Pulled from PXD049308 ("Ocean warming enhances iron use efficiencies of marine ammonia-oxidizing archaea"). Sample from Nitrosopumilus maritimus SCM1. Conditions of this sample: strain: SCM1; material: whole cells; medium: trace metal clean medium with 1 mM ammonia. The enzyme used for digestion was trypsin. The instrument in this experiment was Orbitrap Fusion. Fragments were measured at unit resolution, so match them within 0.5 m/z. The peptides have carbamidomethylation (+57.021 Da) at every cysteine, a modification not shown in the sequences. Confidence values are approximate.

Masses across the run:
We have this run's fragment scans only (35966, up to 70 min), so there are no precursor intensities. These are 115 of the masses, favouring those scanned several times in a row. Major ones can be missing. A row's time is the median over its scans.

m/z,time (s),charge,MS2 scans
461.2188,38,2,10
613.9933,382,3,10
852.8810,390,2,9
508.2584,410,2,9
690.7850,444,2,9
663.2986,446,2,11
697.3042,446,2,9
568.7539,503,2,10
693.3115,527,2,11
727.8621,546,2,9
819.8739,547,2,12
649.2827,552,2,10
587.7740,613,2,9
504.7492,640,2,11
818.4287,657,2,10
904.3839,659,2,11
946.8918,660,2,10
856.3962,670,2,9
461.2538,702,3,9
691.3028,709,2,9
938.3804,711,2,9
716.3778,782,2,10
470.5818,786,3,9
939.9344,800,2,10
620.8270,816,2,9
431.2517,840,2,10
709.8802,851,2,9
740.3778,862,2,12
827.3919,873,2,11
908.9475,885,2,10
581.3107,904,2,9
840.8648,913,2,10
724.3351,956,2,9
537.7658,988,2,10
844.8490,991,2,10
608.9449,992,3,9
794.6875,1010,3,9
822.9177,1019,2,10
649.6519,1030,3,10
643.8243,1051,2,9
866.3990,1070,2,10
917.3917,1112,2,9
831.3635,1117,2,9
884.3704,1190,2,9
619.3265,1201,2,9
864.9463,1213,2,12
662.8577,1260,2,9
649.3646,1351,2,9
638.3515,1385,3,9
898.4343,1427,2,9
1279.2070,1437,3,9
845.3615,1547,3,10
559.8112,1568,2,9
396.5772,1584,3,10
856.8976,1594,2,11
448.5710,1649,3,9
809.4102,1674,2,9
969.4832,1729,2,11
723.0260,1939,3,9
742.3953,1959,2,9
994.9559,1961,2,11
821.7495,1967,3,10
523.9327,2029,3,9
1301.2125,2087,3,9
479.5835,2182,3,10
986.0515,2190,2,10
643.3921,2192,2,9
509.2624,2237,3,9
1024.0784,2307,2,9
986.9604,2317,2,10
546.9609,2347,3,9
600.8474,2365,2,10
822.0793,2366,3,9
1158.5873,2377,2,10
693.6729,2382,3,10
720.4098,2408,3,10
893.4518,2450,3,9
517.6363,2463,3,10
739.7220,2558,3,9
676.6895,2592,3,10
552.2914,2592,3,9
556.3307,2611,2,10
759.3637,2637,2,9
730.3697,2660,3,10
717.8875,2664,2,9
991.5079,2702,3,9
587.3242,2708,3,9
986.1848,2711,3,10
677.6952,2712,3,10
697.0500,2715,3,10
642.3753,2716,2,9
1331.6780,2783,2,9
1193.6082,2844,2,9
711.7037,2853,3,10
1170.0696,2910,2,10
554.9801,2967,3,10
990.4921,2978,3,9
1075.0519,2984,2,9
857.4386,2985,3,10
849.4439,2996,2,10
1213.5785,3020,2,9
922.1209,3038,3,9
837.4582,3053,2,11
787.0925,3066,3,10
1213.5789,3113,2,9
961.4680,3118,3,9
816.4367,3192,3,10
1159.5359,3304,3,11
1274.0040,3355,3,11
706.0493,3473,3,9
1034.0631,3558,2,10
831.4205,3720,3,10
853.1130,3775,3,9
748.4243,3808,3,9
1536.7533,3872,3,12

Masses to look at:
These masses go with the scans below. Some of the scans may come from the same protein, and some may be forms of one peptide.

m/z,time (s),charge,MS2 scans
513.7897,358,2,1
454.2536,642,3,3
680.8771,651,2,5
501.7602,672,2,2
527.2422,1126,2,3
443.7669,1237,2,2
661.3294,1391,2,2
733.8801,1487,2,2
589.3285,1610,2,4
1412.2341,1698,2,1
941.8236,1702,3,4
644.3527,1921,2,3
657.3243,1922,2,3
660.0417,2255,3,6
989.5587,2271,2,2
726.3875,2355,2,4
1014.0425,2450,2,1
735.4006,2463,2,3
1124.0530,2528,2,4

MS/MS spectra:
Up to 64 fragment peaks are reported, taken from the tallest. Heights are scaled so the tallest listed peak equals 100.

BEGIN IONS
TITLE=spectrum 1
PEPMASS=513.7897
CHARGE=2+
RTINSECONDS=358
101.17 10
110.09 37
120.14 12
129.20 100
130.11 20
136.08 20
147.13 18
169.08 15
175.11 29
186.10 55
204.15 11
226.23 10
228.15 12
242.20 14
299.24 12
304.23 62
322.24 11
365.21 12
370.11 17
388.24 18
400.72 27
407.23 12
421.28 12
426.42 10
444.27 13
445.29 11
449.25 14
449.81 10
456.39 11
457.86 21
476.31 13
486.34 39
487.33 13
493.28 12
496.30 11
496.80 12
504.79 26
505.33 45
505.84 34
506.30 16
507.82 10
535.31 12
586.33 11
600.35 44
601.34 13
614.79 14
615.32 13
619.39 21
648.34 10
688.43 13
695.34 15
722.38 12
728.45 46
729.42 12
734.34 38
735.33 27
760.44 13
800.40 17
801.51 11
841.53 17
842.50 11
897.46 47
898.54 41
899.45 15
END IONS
Ions assigned: y1 = 175.11; y4 = 486.34; y5 = 600.35; y6 = 728.45; y7 = 841.53; y7++ = 421.28; b2 = 186.10; b3 = 299.24; b2-NH3 = 169.08; p-H2O++ = 504.79; y4 isotope = 487.33; y5 isotope = 601.34; y6 isotope = 729.42; y7 isotope = 842.50
Peptide matches:
1. GQIKNPVDR (prob. 0.99)
Source protein: LTD domain-containing protein (Nmar_0616, A9A383)

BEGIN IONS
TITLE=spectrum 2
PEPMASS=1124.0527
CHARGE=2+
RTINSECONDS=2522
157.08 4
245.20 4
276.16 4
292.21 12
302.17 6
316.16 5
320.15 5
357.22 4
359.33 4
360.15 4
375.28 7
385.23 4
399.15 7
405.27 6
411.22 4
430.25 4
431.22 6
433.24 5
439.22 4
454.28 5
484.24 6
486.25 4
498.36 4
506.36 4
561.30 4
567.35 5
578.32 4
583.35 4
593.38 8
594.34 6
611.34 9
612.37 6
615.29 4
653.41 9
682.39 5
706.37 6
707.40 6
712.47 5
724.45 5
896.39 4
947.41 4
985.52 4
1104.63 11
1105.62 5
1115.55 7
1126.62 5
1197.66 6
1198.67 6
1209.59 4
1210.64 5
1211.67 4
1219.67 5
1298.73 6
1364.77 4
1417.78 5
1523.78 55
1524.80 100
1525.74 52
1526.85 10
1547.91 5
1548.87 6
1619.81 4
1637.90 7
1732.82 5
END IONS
Ions assigned: y3 = 375.28; y5 = 561.30; y12 = 1210.64; y15 = 1523.78; b2 = 292.21; b3 = 439.22; b5 = 611.34; b6 = 724.45; y1-H2O = 157.08; y2-NH3 = 245.20; y3-H2O = 357.22; y16-NH3 = 1619.81; b5-H2O = 593.38; b6-H2O = 706.37; b6-NH3 = 707.40; a3 = 411.22; a5 = 583.35; y12 isotope = 1211.67
Peptide matches:
1. YQFTAIPESGGTFSVTADISR (prob. 0.90)
Source protein: LTD domain-containing protein (Nmar_0616, A9A383)

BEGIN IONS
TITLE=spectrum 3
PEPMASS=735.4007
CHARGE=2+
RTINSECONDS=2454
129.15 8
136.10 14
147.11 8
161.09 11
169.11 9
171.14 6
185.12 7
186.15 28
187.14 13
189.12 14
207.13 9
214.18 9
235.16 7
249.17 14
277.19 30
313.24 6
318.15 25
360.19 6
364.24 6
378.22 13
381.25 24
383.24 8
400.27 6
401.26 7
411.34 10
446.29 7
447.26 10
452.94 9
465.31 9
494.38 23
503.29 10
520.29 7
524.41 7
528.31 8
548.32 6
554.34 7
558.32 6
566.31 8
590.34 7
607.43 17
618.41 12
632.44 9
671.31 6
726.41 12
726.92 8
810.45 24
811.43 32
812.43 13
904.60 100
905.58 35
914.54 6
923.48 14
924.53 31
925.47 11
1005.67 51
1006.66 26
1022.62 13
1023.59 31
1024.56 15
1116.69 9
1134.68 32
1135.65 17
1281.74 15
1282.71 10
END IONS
Ions assigned: y1 = 147.11; y3 = 381.25; y4 = 494.38; y5 = 607.43; y8 = 904.60; y8++ = 452.94; y9 = 1005.67; y9++ = 503.29; y10 = 1134.68; y11 = 1281.74; b2 = 189.12; b4 = 465.31; b5 = 566.31; y1-H2O = 129.15; y2-NH3 = 277.19; y3-NH3 = 364.24; y5-NH3 = 590.34; y10-H2O = 1116.69; y11-H2O++ = 632.44; b2-H2O = 171.14; b3-H2O = 318.15; b4-H2O = 447.26; b5-H2O = 548.32; a2 = 161.09; p-H2O++ = 726.41; y8 isotope = 905.58; y9 isotope = 1006.66; y10 isotope = 1135.65; y11 isotope = 1282.71
Peptide matches:
1. TSFETPTVLISFK (prob. 0.99)
Source protein: LTD domain-containing protein (Nmar_0616, A9A383)

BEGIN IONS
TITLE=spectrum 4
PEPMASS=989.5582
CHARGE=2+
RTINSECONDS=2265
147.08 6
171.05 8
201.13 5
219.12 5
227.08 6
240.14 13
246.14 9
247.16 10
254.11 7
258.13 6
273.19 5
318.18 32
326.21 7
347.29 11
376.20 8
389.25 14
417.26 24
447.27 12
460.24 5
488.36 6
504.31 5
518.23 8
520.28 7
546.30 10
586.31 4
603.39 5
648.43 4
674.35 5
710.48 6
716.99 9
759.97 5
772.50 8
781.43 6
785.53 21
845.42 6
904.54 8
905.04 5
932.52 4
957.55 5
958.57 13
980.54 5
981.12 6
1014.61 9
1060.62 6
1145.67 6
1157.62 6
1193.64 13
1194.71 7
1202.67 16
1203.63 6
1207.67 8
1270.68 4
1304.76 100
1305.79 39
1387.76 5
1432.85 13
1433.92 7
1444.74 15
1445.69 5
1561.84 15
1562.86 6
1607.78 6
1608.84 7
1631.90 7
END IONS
Ions assigned: y1 = 147.08; y2 = 246.14; y3 = 347.29; y4 = 460.24; y7 = 785.53; y9 = 1060.62; y10 = 1207.67; y11 = 1304.76; y12 = 1432.85; y12++ = 716.99; y13 = 1561.84; y13++ = 781.43; y15++ = 904.54; b2 = 171.05; b3 = 318.18; b4 = 417.26; b5 = 546.30; b6 = 674.35; b10 = 1193.64; b14 = 1631.90; y13-H2O++ = 772.50; a4 = 389.25; a5 = 518.23; p-H2O++ = 980.54; b10 isotope = 1194.71; y11 isotope = 1305.79; y12 isotope = 1433.92; y13 isotope = 1562.86
Peptide matches:
1. AVFVEKPFFQPEVITVK (prob. 0.99)
Source protein: LTD domain-containing protein (Nmar_0616, A9A383)

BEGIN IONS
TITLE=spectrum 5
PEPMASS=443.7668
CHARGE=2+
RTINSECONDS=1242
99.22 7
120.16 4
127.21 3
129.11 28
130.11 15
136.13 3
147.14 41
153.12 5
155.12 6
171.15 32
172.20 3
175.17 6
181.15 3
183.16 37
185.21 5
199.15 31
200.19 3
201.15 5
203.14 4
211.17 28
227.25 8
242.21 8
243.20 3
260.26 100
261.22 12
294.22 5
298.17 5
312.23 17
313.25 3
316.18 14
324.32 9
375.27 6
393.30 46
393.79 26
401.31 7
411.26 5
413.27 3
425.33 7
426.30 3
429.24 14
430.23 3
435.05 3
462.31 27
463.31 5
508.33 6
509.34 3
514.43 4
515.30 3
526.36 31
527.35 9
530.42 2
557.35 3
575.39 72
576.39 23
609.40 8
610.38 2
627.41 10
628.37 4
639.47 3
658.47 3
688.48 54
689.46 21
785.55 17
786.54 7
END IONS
Ions assigned: y1 = 147.14; y2 = 260.26; y3 = 375.27; y4 = 462.31; y5 = 575.39; y6 = 688.48; y7 = 785.55; y7++ = 393.30; b2 = 199.15; b3 = 312.23; b4 = 425.33; b6 = 627.41; y1-H2O = 129.11; y2-H2O = 242.21; y5-H2O = 557.35; b2-H2O = 181.15; b3-H2O = 294.22; b6-H2O = 609.40; a2 = 171.15; y4 isotope = 463.31; y5 isotope = 576.39; b6-H2O isotope = 610.38; b6 isotope = 628.37; y6 isotope = 689.46; y7 isotope = 786.54
Peptide matches:
1. TPILSDIK (prob. 0.99)
Source protein: LTD domain-containing protein (Nmar_0616, A9A383)

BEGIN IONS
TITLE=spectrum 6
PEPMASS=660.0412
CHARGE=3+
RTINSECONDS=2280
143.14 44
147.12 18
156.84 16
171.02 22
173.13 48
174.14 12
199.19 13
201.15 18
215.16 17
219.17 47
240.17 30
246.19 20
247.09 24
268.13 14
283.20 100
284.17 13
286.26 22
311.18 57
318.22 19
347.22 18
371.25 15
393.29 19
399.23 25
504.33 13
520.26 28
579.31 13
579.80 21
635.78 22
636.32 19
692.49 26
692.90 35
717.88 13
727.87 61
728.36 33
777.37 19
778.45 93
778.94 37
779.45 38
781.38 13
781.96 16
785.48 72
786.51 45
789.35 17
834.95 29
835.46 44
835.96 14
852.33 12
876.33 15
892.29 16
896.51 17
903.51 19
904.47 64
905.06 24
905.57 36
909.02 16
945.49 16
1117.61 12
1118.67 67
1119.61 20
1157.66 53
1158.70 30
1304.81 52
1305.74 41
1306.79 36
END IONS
Same neutral mass as scan 4, in a different charge state and at about the same time. The peaks in common include scan 4's b3, y1, y2, y3, y7, y11, y13++ and y15++.
Ions assigned: y1 = 147.12; y2 = 246.19; y3 = 347.22; y7 = 785.48; y7++ = 393.29; y11 = 1304.81; y13++ = 781.38; y15++ = 904.47; b2 = 171.02; b3 = 318.22; b4-H2O = 399.23; a2 = 143.14; y7 isotope = 786.51; y11 isotope = 1305.74
Peptide matches:
1. AVFVEKPFFQPEVITVK (prob. 0.99)
Source protein: LTD domain-containing protein (Nmar_0616, A9A383)

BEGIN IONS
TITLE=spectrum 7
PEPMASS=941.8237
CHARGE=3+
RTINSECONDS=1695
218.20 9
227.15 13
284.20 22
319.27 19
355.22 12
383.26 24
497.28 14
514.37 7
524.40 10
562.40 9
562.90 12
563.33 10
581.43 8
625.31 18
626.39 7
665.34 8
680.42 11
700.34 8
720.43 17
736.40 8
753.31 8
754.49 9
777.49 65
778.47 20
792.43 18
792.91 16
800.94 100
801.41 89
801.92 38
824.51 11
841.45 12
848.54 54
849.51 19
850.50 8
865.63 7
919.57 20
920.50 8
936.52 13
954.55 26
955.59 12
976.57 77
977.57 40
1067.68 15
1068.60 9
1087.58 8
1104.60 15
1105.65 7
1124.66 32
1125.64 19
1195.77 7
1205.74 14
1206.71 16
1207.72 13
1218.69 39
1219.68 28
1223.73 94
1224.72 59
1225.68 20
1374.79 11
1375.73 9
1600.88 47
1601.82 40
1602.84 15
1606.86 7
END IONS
Ions assigned: y2 = 218.20; y3 = 319.27; y6 = 562.40; y8 = 720.43; y9 = 777.49; y10 = 848.54; y11 = 919.57; y12 = 976.57; y13 = 1104.60; y14 = 1218.69; y16 = 1374.79; y18 = 1600.88; y18++ = 800.94; b7 = 754.49; b8 = 841.45; b9 = 954.55; b10 = 1067.68; b11 = 1124.66; b11++ = 562.90; b12 = 1223.73; y13-NH3 = 1087.58; b2-H2O = 227.15; b7-H2O = 736.40; b8-NH3 = 824.51; b9-H2O = 936.52; b12-H2O = 1205.74; b12-NH3 = 1206.71; y9 isotope = 778.47; y10 isotope = 849.51; y11 isotope = 920.50; b9 isotope = 955.59; y12 isotope = 977.57; b10 isotope = 1068.60; y13 isotope = 1105.65; b11 isotope = 1125.64; b12-NH3 isotope = 1207.72; y14 isotope = 1219.68; b12 isotope = 1224.72; y16 isotope = 1375.73; y18 isotope = 1601.82
Peptide matches:
1. DENGKPLSIIGVPEGVNQGAAGGTGSVTAK (prob. 0.99)
Source protein: LTD domain-containing protein (Nmar_0616, A9A383)

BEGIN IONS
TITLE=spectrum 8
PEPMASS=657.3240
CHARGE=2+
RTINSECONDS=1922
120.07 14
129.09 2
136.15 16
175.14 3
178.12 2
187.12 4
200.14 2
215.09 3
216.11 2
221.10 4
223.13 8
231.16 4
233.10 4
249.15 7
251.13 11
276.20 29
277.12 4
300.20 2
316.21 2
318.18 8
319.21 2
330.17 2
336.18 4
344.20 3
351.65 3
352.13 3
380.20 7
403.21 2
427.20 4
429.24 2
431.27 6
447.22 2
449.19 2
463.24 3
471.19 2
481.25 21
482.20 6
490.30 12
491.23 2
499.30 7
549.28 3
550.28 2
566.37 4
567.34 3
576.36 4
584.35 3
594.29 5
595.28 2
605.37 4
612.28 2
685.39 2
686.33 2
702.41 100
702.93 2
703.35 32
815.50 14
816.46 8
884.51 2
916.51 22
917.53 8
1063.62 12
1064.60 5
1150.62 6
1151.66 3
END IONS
Ions assigned: y1 = 175.14; y2 = 276.20; y4 = 490.30; y5 = 605.37; y6 = 702.41; y7 = 815.50; y8 = 916.51; y9 = 1063.62; y10 = 1150.62; b2 = 251.13; b4 = 499.30; b5 = 612.28; y6-NH3 = 685.39; b2-H2O = 233.10; b3-H2O = 380.20; b4-H2O = 481.25; b5-H2O = 594.29; a2 = 223.13; a4 = 471.19; a5 = 584.35; immonium F = 120.07; y4 isotope = 491.23; y7 isotope = 816.46; y8 isotope = 917.53; y9 isotope = 1064.60; y10 isotope = 1151.66
Peptide matches:
1. YSFTIPDVDTR (prob. 0.99)
Source protein: LTD domain-containing protein (Nmar_0616, A9A383)

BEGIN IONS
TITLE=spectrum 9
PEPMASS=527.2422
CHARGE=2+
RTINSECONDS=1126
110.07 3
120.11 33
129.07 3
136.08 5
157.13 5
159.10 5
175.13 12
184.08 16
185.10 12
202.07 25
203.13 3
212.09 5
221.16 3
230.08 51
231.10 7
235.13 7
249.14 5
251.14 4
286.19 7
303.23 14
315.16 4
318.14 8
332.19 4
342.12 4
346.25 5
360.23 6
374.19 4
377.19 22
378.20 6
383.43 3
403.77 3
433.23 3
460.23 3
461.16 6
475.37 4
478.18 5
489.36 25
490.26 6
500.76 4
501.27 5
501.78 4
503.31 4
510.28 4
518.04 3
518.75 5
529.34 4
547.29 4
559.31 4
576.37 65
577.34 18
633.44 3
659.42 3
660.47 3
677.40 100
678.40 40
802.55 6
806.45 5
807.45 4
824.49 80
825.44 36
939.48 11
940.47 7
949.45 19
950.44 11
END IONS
Ions assigned: y1 = 175.13; y2 = 303.23; y3 = 489.36; y4 = 576.37; y5 = 677.40; y6 = 824.49; y7 = 939.48; b2 = 230.08; b3 = 377.19; b4 = 478.18; y1-H2O = 157.13; y2-NH3 = 286.19; y4-NH3 = 559.31; y5-H2O = 659.42; y6-H2O = 806.45; b2-H2O = 212.09; b3-NH3 = 360.23; b4-H2O = 460.23; b5-H2O = 547.29; a2 = 202.07; immonium F = 120.11; immonium W = 159.10; b3 isotope = 378.20; y3 isotope = 490.26; y4 isotope = 577.34; y5 isotope = 678.40; y6 isotope = 825.44; y7 isotope = 940.47
Peptide matches:
1. NDFTSWQR (prob. 0.99)
Source protein: LTD domain-containing protein (Nmar_0616, A9A383)

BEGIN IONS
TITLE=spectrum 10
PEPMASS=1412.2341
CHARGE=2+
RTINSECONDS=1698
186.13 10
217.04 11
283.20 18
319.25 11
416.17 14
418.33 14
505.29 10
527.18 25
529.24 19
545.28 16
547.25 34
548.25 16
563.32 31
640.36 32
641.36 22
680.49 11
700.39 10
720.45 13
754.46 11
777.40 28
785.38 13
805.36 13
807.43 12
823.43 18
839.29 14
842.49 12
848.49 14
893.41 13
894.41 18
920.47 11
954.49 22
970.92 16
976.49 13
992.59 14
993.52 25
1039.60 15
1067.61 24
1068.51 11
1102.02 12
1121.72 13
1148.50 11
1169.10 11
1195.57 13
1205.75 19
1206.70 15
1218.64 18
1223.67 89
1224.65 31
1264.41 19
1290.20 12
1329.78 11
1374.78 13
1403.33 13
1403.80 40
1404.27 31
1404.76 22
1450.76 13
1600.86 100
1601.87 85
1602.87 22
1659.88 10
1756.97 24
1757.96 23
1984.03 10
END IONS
The same neutral mass as scan 7, in a different charge state and at about the same time. Recurring here: that scan's y3, y8, y9, y10, y12, y14, y16 and y18.
Ions assigned: y3 = 319.25; y4 = 418.33; y5 = 505.29; y8 = 720.45; y9 = 777.40; y10 = 848.49; y12 = 976.49; y14 = 1218.64; y16 = 1374.78; y18 = 1600.86; y20 = 1756.97; y28++ = 1290.20; b4 = 416.17; b6 = 641.36; b7 = 754.46; b9 = 954.49; b10 = 1067.61; b12 = 1223.67; y6-NH3 = 545.28; b5-NH3 = 527.18; b8-H2O = 823.43; b12-H2O = 1205.75; a2 = 217.04; a10 = 1039.60; p-H2O++ = 1403.33; b10 isotope = 1068.51; b12 isotope = 1224.65; y18 isotope = 1601.87; y20 isotope = 1757.96
Peptide matches:
1. DENGKPLSIIGVPEGVNQGAAGGTGSVTAK (prob. 0.99)
Source protein: LTD domain-containing protein (Nmar_0616, A9A383)

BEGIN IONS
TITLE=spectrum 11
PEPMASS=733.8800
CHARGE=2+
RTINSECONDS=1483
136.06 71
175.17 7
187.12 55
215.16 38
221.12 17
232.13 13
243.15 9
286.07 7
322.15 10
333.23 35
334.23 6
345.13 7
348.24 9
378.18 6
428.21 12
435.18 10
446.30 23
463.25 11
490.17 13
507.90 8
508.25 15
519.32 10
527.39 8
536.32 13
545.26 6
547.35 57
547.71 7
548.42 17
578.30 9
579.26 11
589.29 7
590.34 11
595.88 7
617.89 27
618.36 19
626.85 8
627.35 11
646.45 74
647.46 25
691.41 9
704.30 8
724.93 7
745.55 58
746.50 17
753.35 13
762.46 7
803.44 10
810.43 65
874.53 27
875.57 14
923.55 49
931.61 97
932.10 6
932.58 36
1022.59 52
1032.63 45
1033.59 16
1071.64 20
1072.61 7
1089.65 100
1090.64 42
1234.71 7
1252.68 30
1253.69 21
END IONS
Ions assigned: y1 = 175.17; y2 = 232.13; y3 = 333.23; y4 = 446.30; y5 = 547.35; y6 = 646.45; y7 = 745.55; y8 = 874.53; y9 = 931.61; y10 = 1032.63; y11 = 1089.65; y11++ = 545.26; y12 = 1252.68; y12++ = 626.85; b2 = 215.16; b3 = 378.18; b4 = 435.18; b5 = 536.32; y10-H2O++ = 507.90; y11-H2O = 1071.64; y12-H2O = 1234.71; y12-H2O++ = 617.89; b7-H2O = 704.30; b8-H2O = 803.44; a2 = 187.12; a5 = 508.25; p-H2O++ = 724.93; immonium Y = 136.06; y6 isotope = 647.46; y7 isotope = 746.50; y8 isotope = 875.57; y10 isotope = 1033.59; y11 isotope = 1090.64; y12 isotope = 1253.69
Peptide matches:
1. DVYGTGEVVTITGR (prob. 0.99)
Source protein: LTD domain-containing protein (Nmar_0616, A9A383)

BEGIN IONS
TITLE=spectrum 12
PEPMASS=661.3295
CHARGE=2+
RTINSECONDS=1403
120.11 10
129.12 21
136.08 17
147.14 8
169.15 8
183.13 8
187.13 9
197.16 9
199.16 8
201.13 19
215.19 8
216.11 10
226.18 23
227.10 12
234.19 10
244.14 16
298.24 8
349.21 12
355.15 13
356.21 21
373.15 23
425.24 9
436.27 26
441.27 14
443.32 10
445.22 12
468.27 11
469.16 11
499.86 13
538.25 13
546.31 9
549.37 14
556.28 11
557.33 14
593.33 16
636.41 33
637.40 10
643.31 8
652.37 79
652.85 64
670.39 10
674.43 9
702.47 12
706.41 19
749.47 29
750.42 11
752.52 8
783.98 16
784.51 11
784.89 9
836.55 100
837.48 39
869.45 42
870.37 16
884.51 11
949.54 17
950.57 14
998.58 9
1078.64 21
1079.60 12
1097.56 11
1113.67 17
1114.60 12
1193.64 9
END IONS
Ions assigned: y1 = 147.14; y3 = 349.21; y4 = 436.27; y5 = 549.37; y6 = 636.41; y7 = 749.47; y8 = 836.55; y9 = 949.54; y10 = 1078.64; y11 = 1193.64; b2 = 244.14; b3 = 373.15; y1-H2O = 129.12; b2-H2O = 226.18; b3-H2O = 355.15; b3-NH3 = 356.21; b4-H2O = 468.27; b4-NH3 = 469.16; b5-NH3 = 556.28; b8-NH3 = 869.45; a2 = 216.11; p-H2O++ = 652.37; y6 isotope = 637.40; y7 isotope = 750.42; y8 isotope = 837.48; b8-NH3 isotope = 870.37; y10 isotope = 1079.60
Peptide matches:
1. QDEISLSLSSDK (prob. 0.98)
Source protein: LTD domain-containing protein (Nmar_0616, A9A383)

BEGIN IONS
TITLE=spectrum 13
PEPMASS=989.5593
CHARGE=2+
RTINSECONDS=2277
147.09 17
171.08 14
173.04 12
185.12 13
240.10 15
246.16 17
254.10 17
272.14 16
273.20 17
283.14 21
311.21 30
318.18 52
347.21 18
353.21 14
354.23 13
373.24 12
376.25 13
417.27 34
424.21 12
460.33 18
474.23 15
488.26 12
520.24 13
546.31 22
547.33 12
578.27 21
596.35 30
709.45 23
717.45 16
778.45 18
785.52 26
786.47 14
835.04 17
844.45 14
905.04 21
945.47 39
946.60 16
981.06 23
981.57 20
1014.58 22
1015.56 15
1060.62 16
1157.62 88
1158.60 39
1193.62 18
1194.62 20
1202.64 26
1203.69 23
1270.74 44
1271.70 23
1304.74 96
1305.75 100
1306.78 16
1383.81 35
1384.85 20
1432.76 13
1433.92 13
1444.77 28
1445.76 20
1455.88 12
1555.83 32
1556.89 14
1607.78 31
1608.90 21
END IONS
Same precursor as scan 4 and at about the same time. Recurring here: scan 4's y1, y2, y3, y4, y7, y9, y11 and y12.
Ions assigned: y1 = 147.09; y2 = 246.16; y3 = 347.21; y4 = 460.33; y7 = 785.52; y9 = 1060.62; y11 = 1304.74; y12 = 1432.76; b2 = 171.08; b3 = 318.18; b4 = 417.27; b5 = 546.31; b10 = 1193.62; y7 isotope = 786.47; y12 isotope = 1433.92
Peptide matches:
1. AVFVEKPFFQPEVITVK (prob. 0.99)
Source protein: LTD domain-containing protein (Nmar_0616, A9A383)

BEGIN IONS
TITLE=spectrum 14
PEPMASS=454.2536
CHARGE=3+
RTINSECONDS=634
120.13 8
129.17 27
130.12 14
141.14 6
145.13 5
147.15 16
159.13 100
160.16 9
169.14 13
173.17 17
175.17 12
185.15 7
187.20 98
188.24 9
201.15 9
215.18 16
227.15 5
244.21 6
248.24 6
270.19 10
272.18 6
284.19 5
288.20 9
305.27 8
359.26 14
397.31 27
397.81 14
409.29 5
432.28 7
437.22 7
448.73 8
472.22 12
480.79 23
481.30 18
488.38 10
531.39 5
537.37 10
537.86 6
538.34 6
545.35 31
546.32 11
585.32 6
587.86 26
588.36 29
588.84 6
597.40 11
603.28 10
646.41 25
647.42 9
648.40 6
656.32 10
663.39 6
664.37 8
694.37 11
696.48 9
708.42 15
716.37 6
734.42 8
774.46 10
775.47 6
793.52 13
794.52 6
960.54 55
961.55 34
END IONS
Ions assigned: y1 = 147.15; y2 = 248.24; y3 = 305.27; y7 = 774.46; y8++ = 437.22; y9 = 960.54; y9++ = 480.79; y10++ = 537.37; y11++ = 587.86; b2 = 187.20; b3 = 288.20; b5 = 488.38; y1-H2O = 129.17; b2-H2O = 169.14; b3-H2O = 270.19; a2 = 159.13; y7 isotope = 775.47; y9 isotope = 961.55
Peptide matches:
1. SVTISVTRPDGTK (prob. 0.99)
Source protein: LTD domain-containing protein (Nmar_0616, A9A383)

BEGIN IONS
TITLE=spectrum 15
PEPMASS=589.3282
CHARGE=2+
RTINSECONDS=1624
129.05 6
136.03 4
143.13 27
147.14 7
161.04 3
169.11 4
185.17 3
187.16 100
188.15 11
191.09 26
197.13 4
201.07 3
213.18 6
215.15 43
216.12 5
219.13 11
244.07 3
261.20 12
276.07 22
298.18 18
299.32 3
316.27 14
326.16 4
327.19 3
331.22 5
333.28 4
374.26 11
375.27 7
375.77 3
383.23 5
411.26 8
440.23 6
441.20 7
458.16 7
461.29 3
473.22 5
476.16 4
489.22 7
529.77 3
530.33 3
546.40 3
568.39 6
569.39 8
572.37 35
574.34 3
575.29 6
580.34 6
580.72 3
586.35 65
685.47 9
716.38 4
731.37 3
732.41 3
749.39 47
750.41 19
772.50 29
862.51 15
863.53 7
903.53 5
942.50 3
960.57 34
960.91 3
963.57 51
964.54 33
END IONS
Ions assigned: y1 = 147.14; y2 = 261.20; y3 = 374.26; y4 = 489.22; y5 = 586.35; y6 = 749.39; y7 = 862.51; y8 = 963.57; b2 = 215.15; b3 = 316.27; y1-H2O = 129.05; y2-NH3 = 244.07; y5-H2O = 568.39; y5-NH3 = 569.39; y6-H2O = 731.37; b2-H2O = 197.13; b3-H2O = 298.18; b4-H2O = 411.26; b5-H2O = 574.34; a2 = 187.16; p-H2O++ = 580.34; immonium Y = 136.03; y6 isotope = 750.41; y7 isotope = 863.53; y8 isotope = 964.54
Peptide matches:
1. TLTLYPDLNK (prob. 0.99)
Source protein: LTD domain-containing protein (Nmar_0616, A9A383)

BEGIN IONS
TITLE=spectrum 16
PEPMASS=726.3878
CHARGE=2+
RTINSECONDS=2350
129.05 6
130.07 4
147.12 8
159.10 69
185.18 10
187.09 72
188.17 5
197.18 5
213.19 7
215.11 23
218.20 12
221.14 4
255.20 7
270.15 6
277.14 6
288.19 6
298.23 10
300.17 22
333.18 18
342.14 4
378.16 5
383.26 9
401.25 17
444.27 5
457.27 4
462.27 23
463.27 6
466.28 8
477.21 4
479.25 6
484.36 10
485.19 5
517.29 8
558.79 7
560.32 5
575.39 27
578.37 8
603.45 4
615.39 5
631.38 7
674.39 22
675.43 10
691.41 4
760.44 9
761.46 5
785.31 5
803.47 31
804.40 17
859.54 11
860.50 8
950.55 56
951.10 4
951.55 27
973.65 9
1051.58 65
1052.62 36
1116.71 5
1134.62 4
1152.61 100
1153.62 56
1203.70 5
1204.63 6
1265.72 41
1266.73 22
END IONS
Ions assigned: y1 = 147.12; y2 = 218.20; y3 = 333.18; y4 = 462.27; y5 = 575.39; y6 = 674.39; y7 = 803.47; y8 = 950.55; y9 = 1051.58; y10 = 1152.61; y11 = 1265.72; b2 = 187.09; b3 = 300.17; b4 = 401.25; y1-H2O = 129.05; y4-H2O = 444.27; y9-H2O++ = 517.29; y10-H2O = 1134.62; b4-H2O = 383.26; b5-H2O = 484.36; b6-H2O = 631.38; b7-H2O = 760.44; b8-H2O = 859.54; a2 = 159.10; y4 isotope = 463.27; y6 isotope = 675.43; b7-H2O isotope = 761.46; y7 isotope = 804.40; y9 isotope = 1052.62; y10 isotope = 1153.62; y11 isotope = 1266.73
Peptide matches:
1. SVITTFEVIEDAK (prob. 0.99)
Source protein: LTD domain-containing protein (Nmar_0616, A9A383)

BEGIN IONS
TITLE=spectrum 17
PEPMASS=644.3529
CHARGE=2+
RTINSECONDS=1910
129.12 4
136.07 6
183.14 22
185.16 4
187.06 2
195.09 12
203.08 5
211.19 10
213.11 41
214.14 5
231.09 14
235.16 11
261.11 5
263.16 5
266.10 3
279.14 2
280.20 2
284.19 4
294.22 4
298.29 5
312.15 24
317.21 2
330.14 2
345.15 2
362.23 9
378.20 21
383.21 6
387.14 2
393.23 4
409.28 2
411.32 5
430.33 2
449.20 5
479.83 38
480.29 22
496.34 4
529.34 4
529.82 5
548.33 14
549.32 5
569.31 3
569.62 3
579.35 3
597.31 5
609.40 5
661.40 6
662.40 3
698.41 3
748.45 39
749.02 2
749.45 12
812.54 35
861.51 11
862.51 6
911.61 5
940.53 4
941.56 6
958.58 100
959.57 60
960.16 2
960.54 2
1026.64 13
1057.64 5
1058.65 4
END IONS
Ions assigned: y2 = 261.11; y3 = 362.23; y4 = 548.33; y5 = 661.40; y6 = 748.45; y7 = 861.51; y8 = 958.58; y8++ = 479.83; y9 = 1057.64; y9++ = 529.34; b2 = 231.09; b3 = 330.14; y1-H2O = 129.12; y3-NH3 = 345.15; y8-H2O = 940.53; y8-NH3 = 941.56; b2-H2O = 213.11; b3-H2O = 312.15; b4-H2O = 409.28; b6-H2O = 609.40; a2 = 203.08; y4 isotope = 549.32; y5 isotope = 662.40; y7 isotope = 862.51; y8 isotope = 959.57; y9 isotope = 1058.65
Peptide matches:
1. ETVPISLWTNK (prob. 0.99)
Source protein: LTD domain-containing protein (Nmar_0616, A9A383)

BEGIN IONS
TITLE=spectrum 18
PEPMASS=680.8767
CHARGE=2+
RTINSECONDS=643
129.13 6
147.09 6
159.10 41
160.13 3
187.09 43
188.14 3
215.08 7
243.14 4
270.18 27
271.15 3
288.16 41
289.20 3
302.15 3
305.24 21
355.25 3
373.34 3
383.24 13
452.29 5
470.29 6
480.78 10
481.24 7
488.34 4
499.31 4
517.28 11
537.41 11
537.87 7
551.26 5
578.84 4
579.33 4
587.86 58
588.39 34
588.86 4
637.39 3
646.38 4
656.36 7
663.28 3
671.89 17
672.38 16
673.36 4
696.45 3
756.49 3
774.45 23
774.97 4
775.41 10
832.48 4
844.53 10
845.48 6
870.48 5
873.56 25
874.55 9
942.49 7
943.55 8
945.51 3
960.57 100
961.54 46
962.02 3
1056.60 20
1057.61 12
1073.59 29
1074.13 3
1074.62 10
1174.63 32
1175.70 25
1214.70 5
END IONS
The same neutral mass as scan 14, in a different charge state and at about the same time. Shared peaks include that scan's b5, y1, y3, y7, y9, y9++, y10++ and y11++.
Ions assigned: y1 = 147.09; y3 = 305.24; y5 = 517.28; y7 = 774.45; y8 = 873.56; y9 = 960.57; y9++ = 480.78; y10 = 1073.59; y10++ = 537.41; y11 = 1174.63; y11++ = 587.86; y12++ = 637.39; b2 = 187.09; b3 = 288.16; b5 = 488.34; b8 = 844.53; b10 = 1056.60; b12 = 1214.70; y1-H2O = 129.13; y5-H2O = 499.31; y6-NH3 = 656.36; y7-H2O = 756.49; y9-H2O = 942.49; y9-NH3 = 943.55; b3-H2O = 270.18; b4-H2O = 383.24; b5-H2O = 470.29; a2 = 159.10; a4 = 373.34; p-H2O++ = 671.89; b8 isotope = 845.48; y8 isotope = 874.55; y9 isotope = 961.54; b10 isotope = 1057.61; y11 isotope = 1175.70
Peptide matches:
1. SVTISVTRPDGTK (prob. 0.99)
Source protein: LTD domain-containing protein (Nmar_0616, A9A383)

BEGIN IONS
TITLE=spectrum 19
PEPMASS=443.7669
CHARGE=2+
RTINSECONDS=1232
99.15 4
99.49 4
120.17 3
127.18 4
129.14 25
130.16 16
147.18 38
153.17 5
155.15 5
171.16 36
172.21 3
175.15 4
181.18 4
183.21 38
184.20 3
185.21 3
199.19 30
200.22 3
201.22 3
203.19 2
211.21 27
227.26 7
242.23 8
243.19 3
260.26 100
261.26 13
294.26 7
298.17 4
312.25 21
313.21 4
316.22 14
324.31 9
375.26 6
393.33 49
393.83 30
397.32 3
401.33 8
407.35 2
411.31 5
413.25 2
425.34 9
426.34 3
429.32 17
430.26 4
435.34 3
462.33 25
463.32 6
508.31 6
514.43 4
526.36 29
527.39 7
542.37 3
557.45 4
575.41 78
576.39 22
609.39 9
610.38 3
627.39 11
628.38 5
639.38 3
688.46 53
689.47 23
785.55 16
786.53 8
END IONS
Same precursor as scan 5 and at about the same time. Shared peaks include that scan's y1, y2, y3, y4, y5, y6, y7 and y7++.
Ions assigned: y1 = 147.18; y2 = 260.26; y3 = 375.26; y4 = 462.33; y5 = 575.41; y6 = 688.46; y7 = 785.55; y7++ = 393.33; b2 = 199.19; b3 = 312.25; b4 = 425.34; b6 = 627.39; y1-H2O = 129.14; y2-H2O = 242.23; y5-H2O = 557.45; b2-H2O = 181.18; b3-H2O = 294.26; b4-H2O = 407.35; b6-H2O = 609.39; a2 = 171.16; a4 = 397.32; b4 isotope = 426.34; y4 isotope = 463.32; y5 isotope = 576.39; b6-H2O isotope = 610.38; b6 isotope = 628.38; y6 isotope = 689.47; y7 isotope = 786.53
Peptide matches:
1. TPILSDIK (prob. 0.99)
Source protein: LTD domain-containing protein (Nmar_0616, A9A383)

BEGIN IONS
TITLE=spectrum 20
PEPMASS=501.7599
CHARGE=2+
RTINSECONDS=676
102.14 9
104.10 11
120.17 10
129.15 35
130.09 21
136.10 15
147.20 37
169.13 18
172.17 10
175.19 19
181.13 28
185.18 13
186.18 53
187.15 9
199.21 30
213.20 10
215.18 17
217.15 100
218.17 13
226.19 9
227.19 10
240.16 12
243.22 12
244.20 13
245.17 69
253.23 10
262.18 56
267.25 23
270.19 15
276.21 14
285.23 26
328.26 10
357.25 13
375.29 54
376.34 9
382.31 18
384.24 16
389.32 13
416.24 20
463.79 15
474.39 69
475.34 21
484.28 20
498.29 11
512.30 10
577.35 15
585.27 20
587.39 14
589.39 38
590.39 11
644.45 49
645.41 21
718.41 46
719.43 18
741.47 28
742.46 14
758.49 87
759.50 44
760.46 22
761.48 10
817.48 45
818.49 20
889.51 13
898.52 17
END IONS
Ions assigned: y1 = 147.20; y2 = 262.18; y3 = 375.29; y4 = 474.39; y5 = 587.39; y6 = 644.45; y7 = 758.49; b2 = 245.17; b4 = 416.24; b7 = 741.47; y1-H2O = 129.15; y2-H2O = 244.20; y3-H2O = 357.25; b2-H2O = 227.19; b5-NH3 = 512.30; a2 = 217.15; y3 isotope = 376.34; y4 isotope = 475.34; y6 isotope = 645.41; b7 isotope = 742.46; y7 isotope = 759.50
Peptide matches:
1. DENGIVIDK (prob. 0.99)
Source protein: LTD domain-containing protein (Nmar_0616, A9A383)

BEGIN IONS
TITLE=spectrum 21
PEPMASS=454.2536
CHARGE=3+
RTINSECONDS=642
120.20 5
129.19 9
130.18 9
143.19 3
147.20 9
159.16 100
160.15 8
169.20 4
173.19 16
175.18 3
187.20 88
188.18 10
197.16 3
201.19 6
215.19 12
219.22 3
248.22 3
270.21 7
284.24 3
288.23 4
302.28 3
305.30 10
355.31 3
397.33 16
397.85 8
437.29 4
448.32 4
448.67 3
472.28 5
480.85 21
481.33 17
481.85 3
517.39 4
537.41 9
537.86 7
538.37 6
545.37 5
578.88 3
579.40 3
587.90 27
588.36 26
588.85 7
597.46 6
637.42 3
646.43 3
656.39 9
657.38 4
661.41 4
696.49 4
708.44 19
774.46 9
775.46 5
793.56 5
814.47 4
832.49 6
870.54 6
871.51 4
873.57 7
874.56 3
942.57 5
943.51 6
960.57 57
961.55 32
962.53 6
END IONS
The same precursor as scan 14 and at about the same time. Recurring here: scan 14's y2, y3, y7, y8++, y9, y9++, y10++ and y11++.
Ions assigned: y1 = 147.20; y2 = 248.22; y3 = 305.30; y5 = 517.39; y7 = 774.46; y8 = 873.57; y8++ = 437.29; y9 = 960.57; y9++ = 480.85; y10++ = 537.41; y11++ = 587.90; y12++ = 637.42; b2 = 187.20; y1-H2O = 129.19; y6-NH3 = 656.39; y9-H2O = 942.57; b2-H2O = 169.20; b3-H2O = 270.21; a2 = 159.16; y6-NH3 isotope = 657.38; y7 isotope = 775.46; y8 isotope = 874.56; y9 isotope = 961.55
Peptide matches:
1. SVTISVTRPDGTK (prob. 0.99)
Source protein: LTD domain-containing protein (Nmar_0616, A9A383)

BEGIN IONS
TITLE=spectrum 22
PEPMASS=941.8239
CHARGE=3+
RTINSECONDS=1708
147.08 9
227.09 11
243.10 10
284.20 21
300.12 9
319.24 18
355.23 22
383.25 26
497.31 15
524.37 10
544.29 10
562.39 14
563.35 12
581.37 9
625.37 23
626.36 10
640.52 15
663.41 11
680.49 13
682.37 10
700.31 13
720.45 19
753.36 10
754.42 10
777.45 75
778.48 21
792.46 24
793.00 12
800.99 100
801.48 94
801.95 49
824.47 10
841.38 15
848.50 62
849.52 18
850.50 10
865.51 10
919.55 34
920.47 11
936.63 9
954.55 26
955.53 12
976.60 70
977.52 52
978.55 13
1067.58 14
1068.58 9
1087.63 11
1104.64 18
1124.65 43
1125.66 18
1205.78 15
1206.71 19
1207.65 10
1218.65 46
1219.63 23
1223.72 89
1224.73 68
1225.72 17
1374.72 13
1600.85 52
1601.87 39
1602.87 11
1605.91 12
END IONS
Same precursor as scan 7 and at about the same time. Shared peaks include that scan's y10, y11, y12, y13, y14, y16, y18 and y18++.
Ions assigned: y1 = 147.08; y3 = 319.24; y6 = 562.39; y7 = 663.41; y8 = 720.45; y9 = 777.45; y10 = 848.50; y11 = 919.55; y12 = 976.60; y13 = 1104.64; y14 = 1218.65; y16 = 1374.72; y18 = 1600.85; y18++ = 800.99; b5 = 544.29; b8 = 841.38; b9 = 954.55; b10 = 1067.58; b11 = 1124.65; b12 = 1223.72; b16 = 1605.91; y13-NH3 = 1087.63; b2-H2O = 227.09; b8-NH3 = 824.47; b12-H2O = 1205.78; b12-NH3 = 1206.71; y9 isotope = 778.48; y10 isotope = 849.52; y11 isotope = 920.47; b9 isotope = 955.53; y12 isotope = 977.52; b10 isotope = 1068.58; b11 isotope = 1125.66; b12-NH3 isotope = 1207.65; y14 isotope = 1219.63; b12 isotope = 1224.73; y18 isotope = 1601.87
Peptide matches:
1. DENGKPLSIIGVPEGVNQGAAGGTGSVTAK (prob. 0.99)
Source protein: LTD domain-containing protein (Nmar_0616, A9A383)

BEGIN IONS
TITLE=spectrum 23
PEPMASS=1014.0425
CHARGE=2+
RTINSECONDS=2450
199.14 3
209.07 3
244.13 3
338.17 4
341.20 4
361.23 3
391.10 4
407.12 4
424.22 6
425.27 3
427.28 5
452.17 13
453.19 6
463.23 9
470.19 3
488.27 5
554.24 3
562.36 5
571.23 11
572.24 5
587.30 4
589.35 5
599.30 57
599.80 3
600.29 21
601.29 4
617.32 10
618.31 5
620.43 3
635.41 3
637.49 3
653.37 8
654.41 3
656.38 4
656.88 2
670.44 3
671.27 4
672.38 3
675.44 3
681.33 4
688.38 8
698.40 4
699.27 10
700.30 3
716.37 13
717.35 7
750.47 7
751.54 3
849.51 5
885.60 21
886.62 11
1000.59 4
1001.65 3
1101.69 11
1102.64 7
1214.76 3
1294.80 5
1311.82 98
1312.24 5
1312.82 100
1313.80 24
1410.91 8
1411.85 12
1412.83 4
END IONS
Ions assigned: y4 = 463.23; y5 = 562.36; y6 = 675.44; y8 = 885.60; y9 = 1000.59; y10 = 1101.69; y11 = 1214.76; y12 = 1311.82; y13 = 1410.91; b4 = 470.19; b5 = 617.32; b6 = 716.37; y2-NH3 = 244.13; y12-NH3 = 1294.80; b2-H2O = 209.07; b3-H2O = 338.17; b4-H2O = 452.17; b5-H2O = 599.30; b6-H2O = 698.40; b6-NH3 = 699.27; a2 = 199.14; a5 = 589.35; a6 = 688.38; b5 isotope = 618.31; b6-NH3 isotope = 700.30; b6 isotope = 717.35; y8 isotope = 886.62; y10 isotope = 1102.64
Peptide matches:
1. EPENFVPITDPLIVTTNK (prob. 0.99)
Source protein: LTD domain-containing protein (Nmar_0616, A9A383)

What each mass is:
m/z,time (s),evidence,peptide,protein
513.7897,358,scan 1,GQIKNPVDR,LTD domain-containing protein (A9A383)
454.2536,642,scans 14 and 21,SVTISVTRPDGTK,LTD domain-containing protein (A9A383)
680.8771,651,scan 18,SVTISVTRPDGTK,LTD domain-containing protein (A9A383)
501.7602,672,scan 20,DENGIVIDK,LTD domain-containing protein (A9A383)
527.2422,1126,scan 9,NDFTSWQR,LTD domain-containing protein (A9A383)
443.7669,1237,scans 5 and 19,TPILSDIK,LTD domain-containing protein (A9A383)
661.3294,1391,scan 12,QDEISLSLSSDK,LTD domain-containing protein (A9A383)
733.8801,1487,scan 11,DVYGTGEVVTITGR,LTD domain-containing protein (A9A383)
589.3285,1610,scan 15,TLTLYPDLNK,LTD domain-containing protein (A9A383)
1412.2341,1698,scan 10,DENGKPLSIIGVPEGVNQGAAGGTGSVTAK,LTD domain-containing protein (A9A383)
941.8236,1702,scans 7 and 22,DENGKPLSIIGVPEGVNQGAAGGTGSVTAK,LTD domain-containing protein (A9A383)
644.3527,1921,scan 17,ETVPISLWTNK,LTD domain-containing protein (A9A383)
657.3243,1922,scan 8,YSFTIPDVDTR,LTD domain-containing protein (A9A383)
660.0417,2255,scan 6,AVFVEKPFFQPEVITVK,LTD domain-containing protein (A9A383)
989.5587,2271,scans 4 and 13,AVFVEKPFFQPEVITVK,LTD domain-containing protein (A9A383)
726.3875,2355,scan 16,SVITTFEVIEDAK,LTD domain-containing protein (A9A383)
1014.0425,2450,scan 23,EPENFVPITDPLIVTTNK,LTD domain-containing protein (A9A383)
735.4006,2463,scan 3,TSFETPTVLISFK,LTD domain-containing protein (A9A383)
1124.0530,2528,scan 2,YQFTAIPESGGTFSVTADISR,LTD domain-containing protein (A9A383)

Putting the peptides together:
- Scans 1, 2, 3, 4, 5, 6, 7, 8, 9, 10, 11, 12, 13, 14, 15, 16, 17, 18, 19, 20, 21, 22 and 23: 16 peptides of LTD domain-containing protein (Nmar_0616, A9A383). These scans cover residues 111-135, 168-179, 197-213, 222-231, 362-399, 448-458, 482-499, 514-586 and 646-658 of its 1096 residues.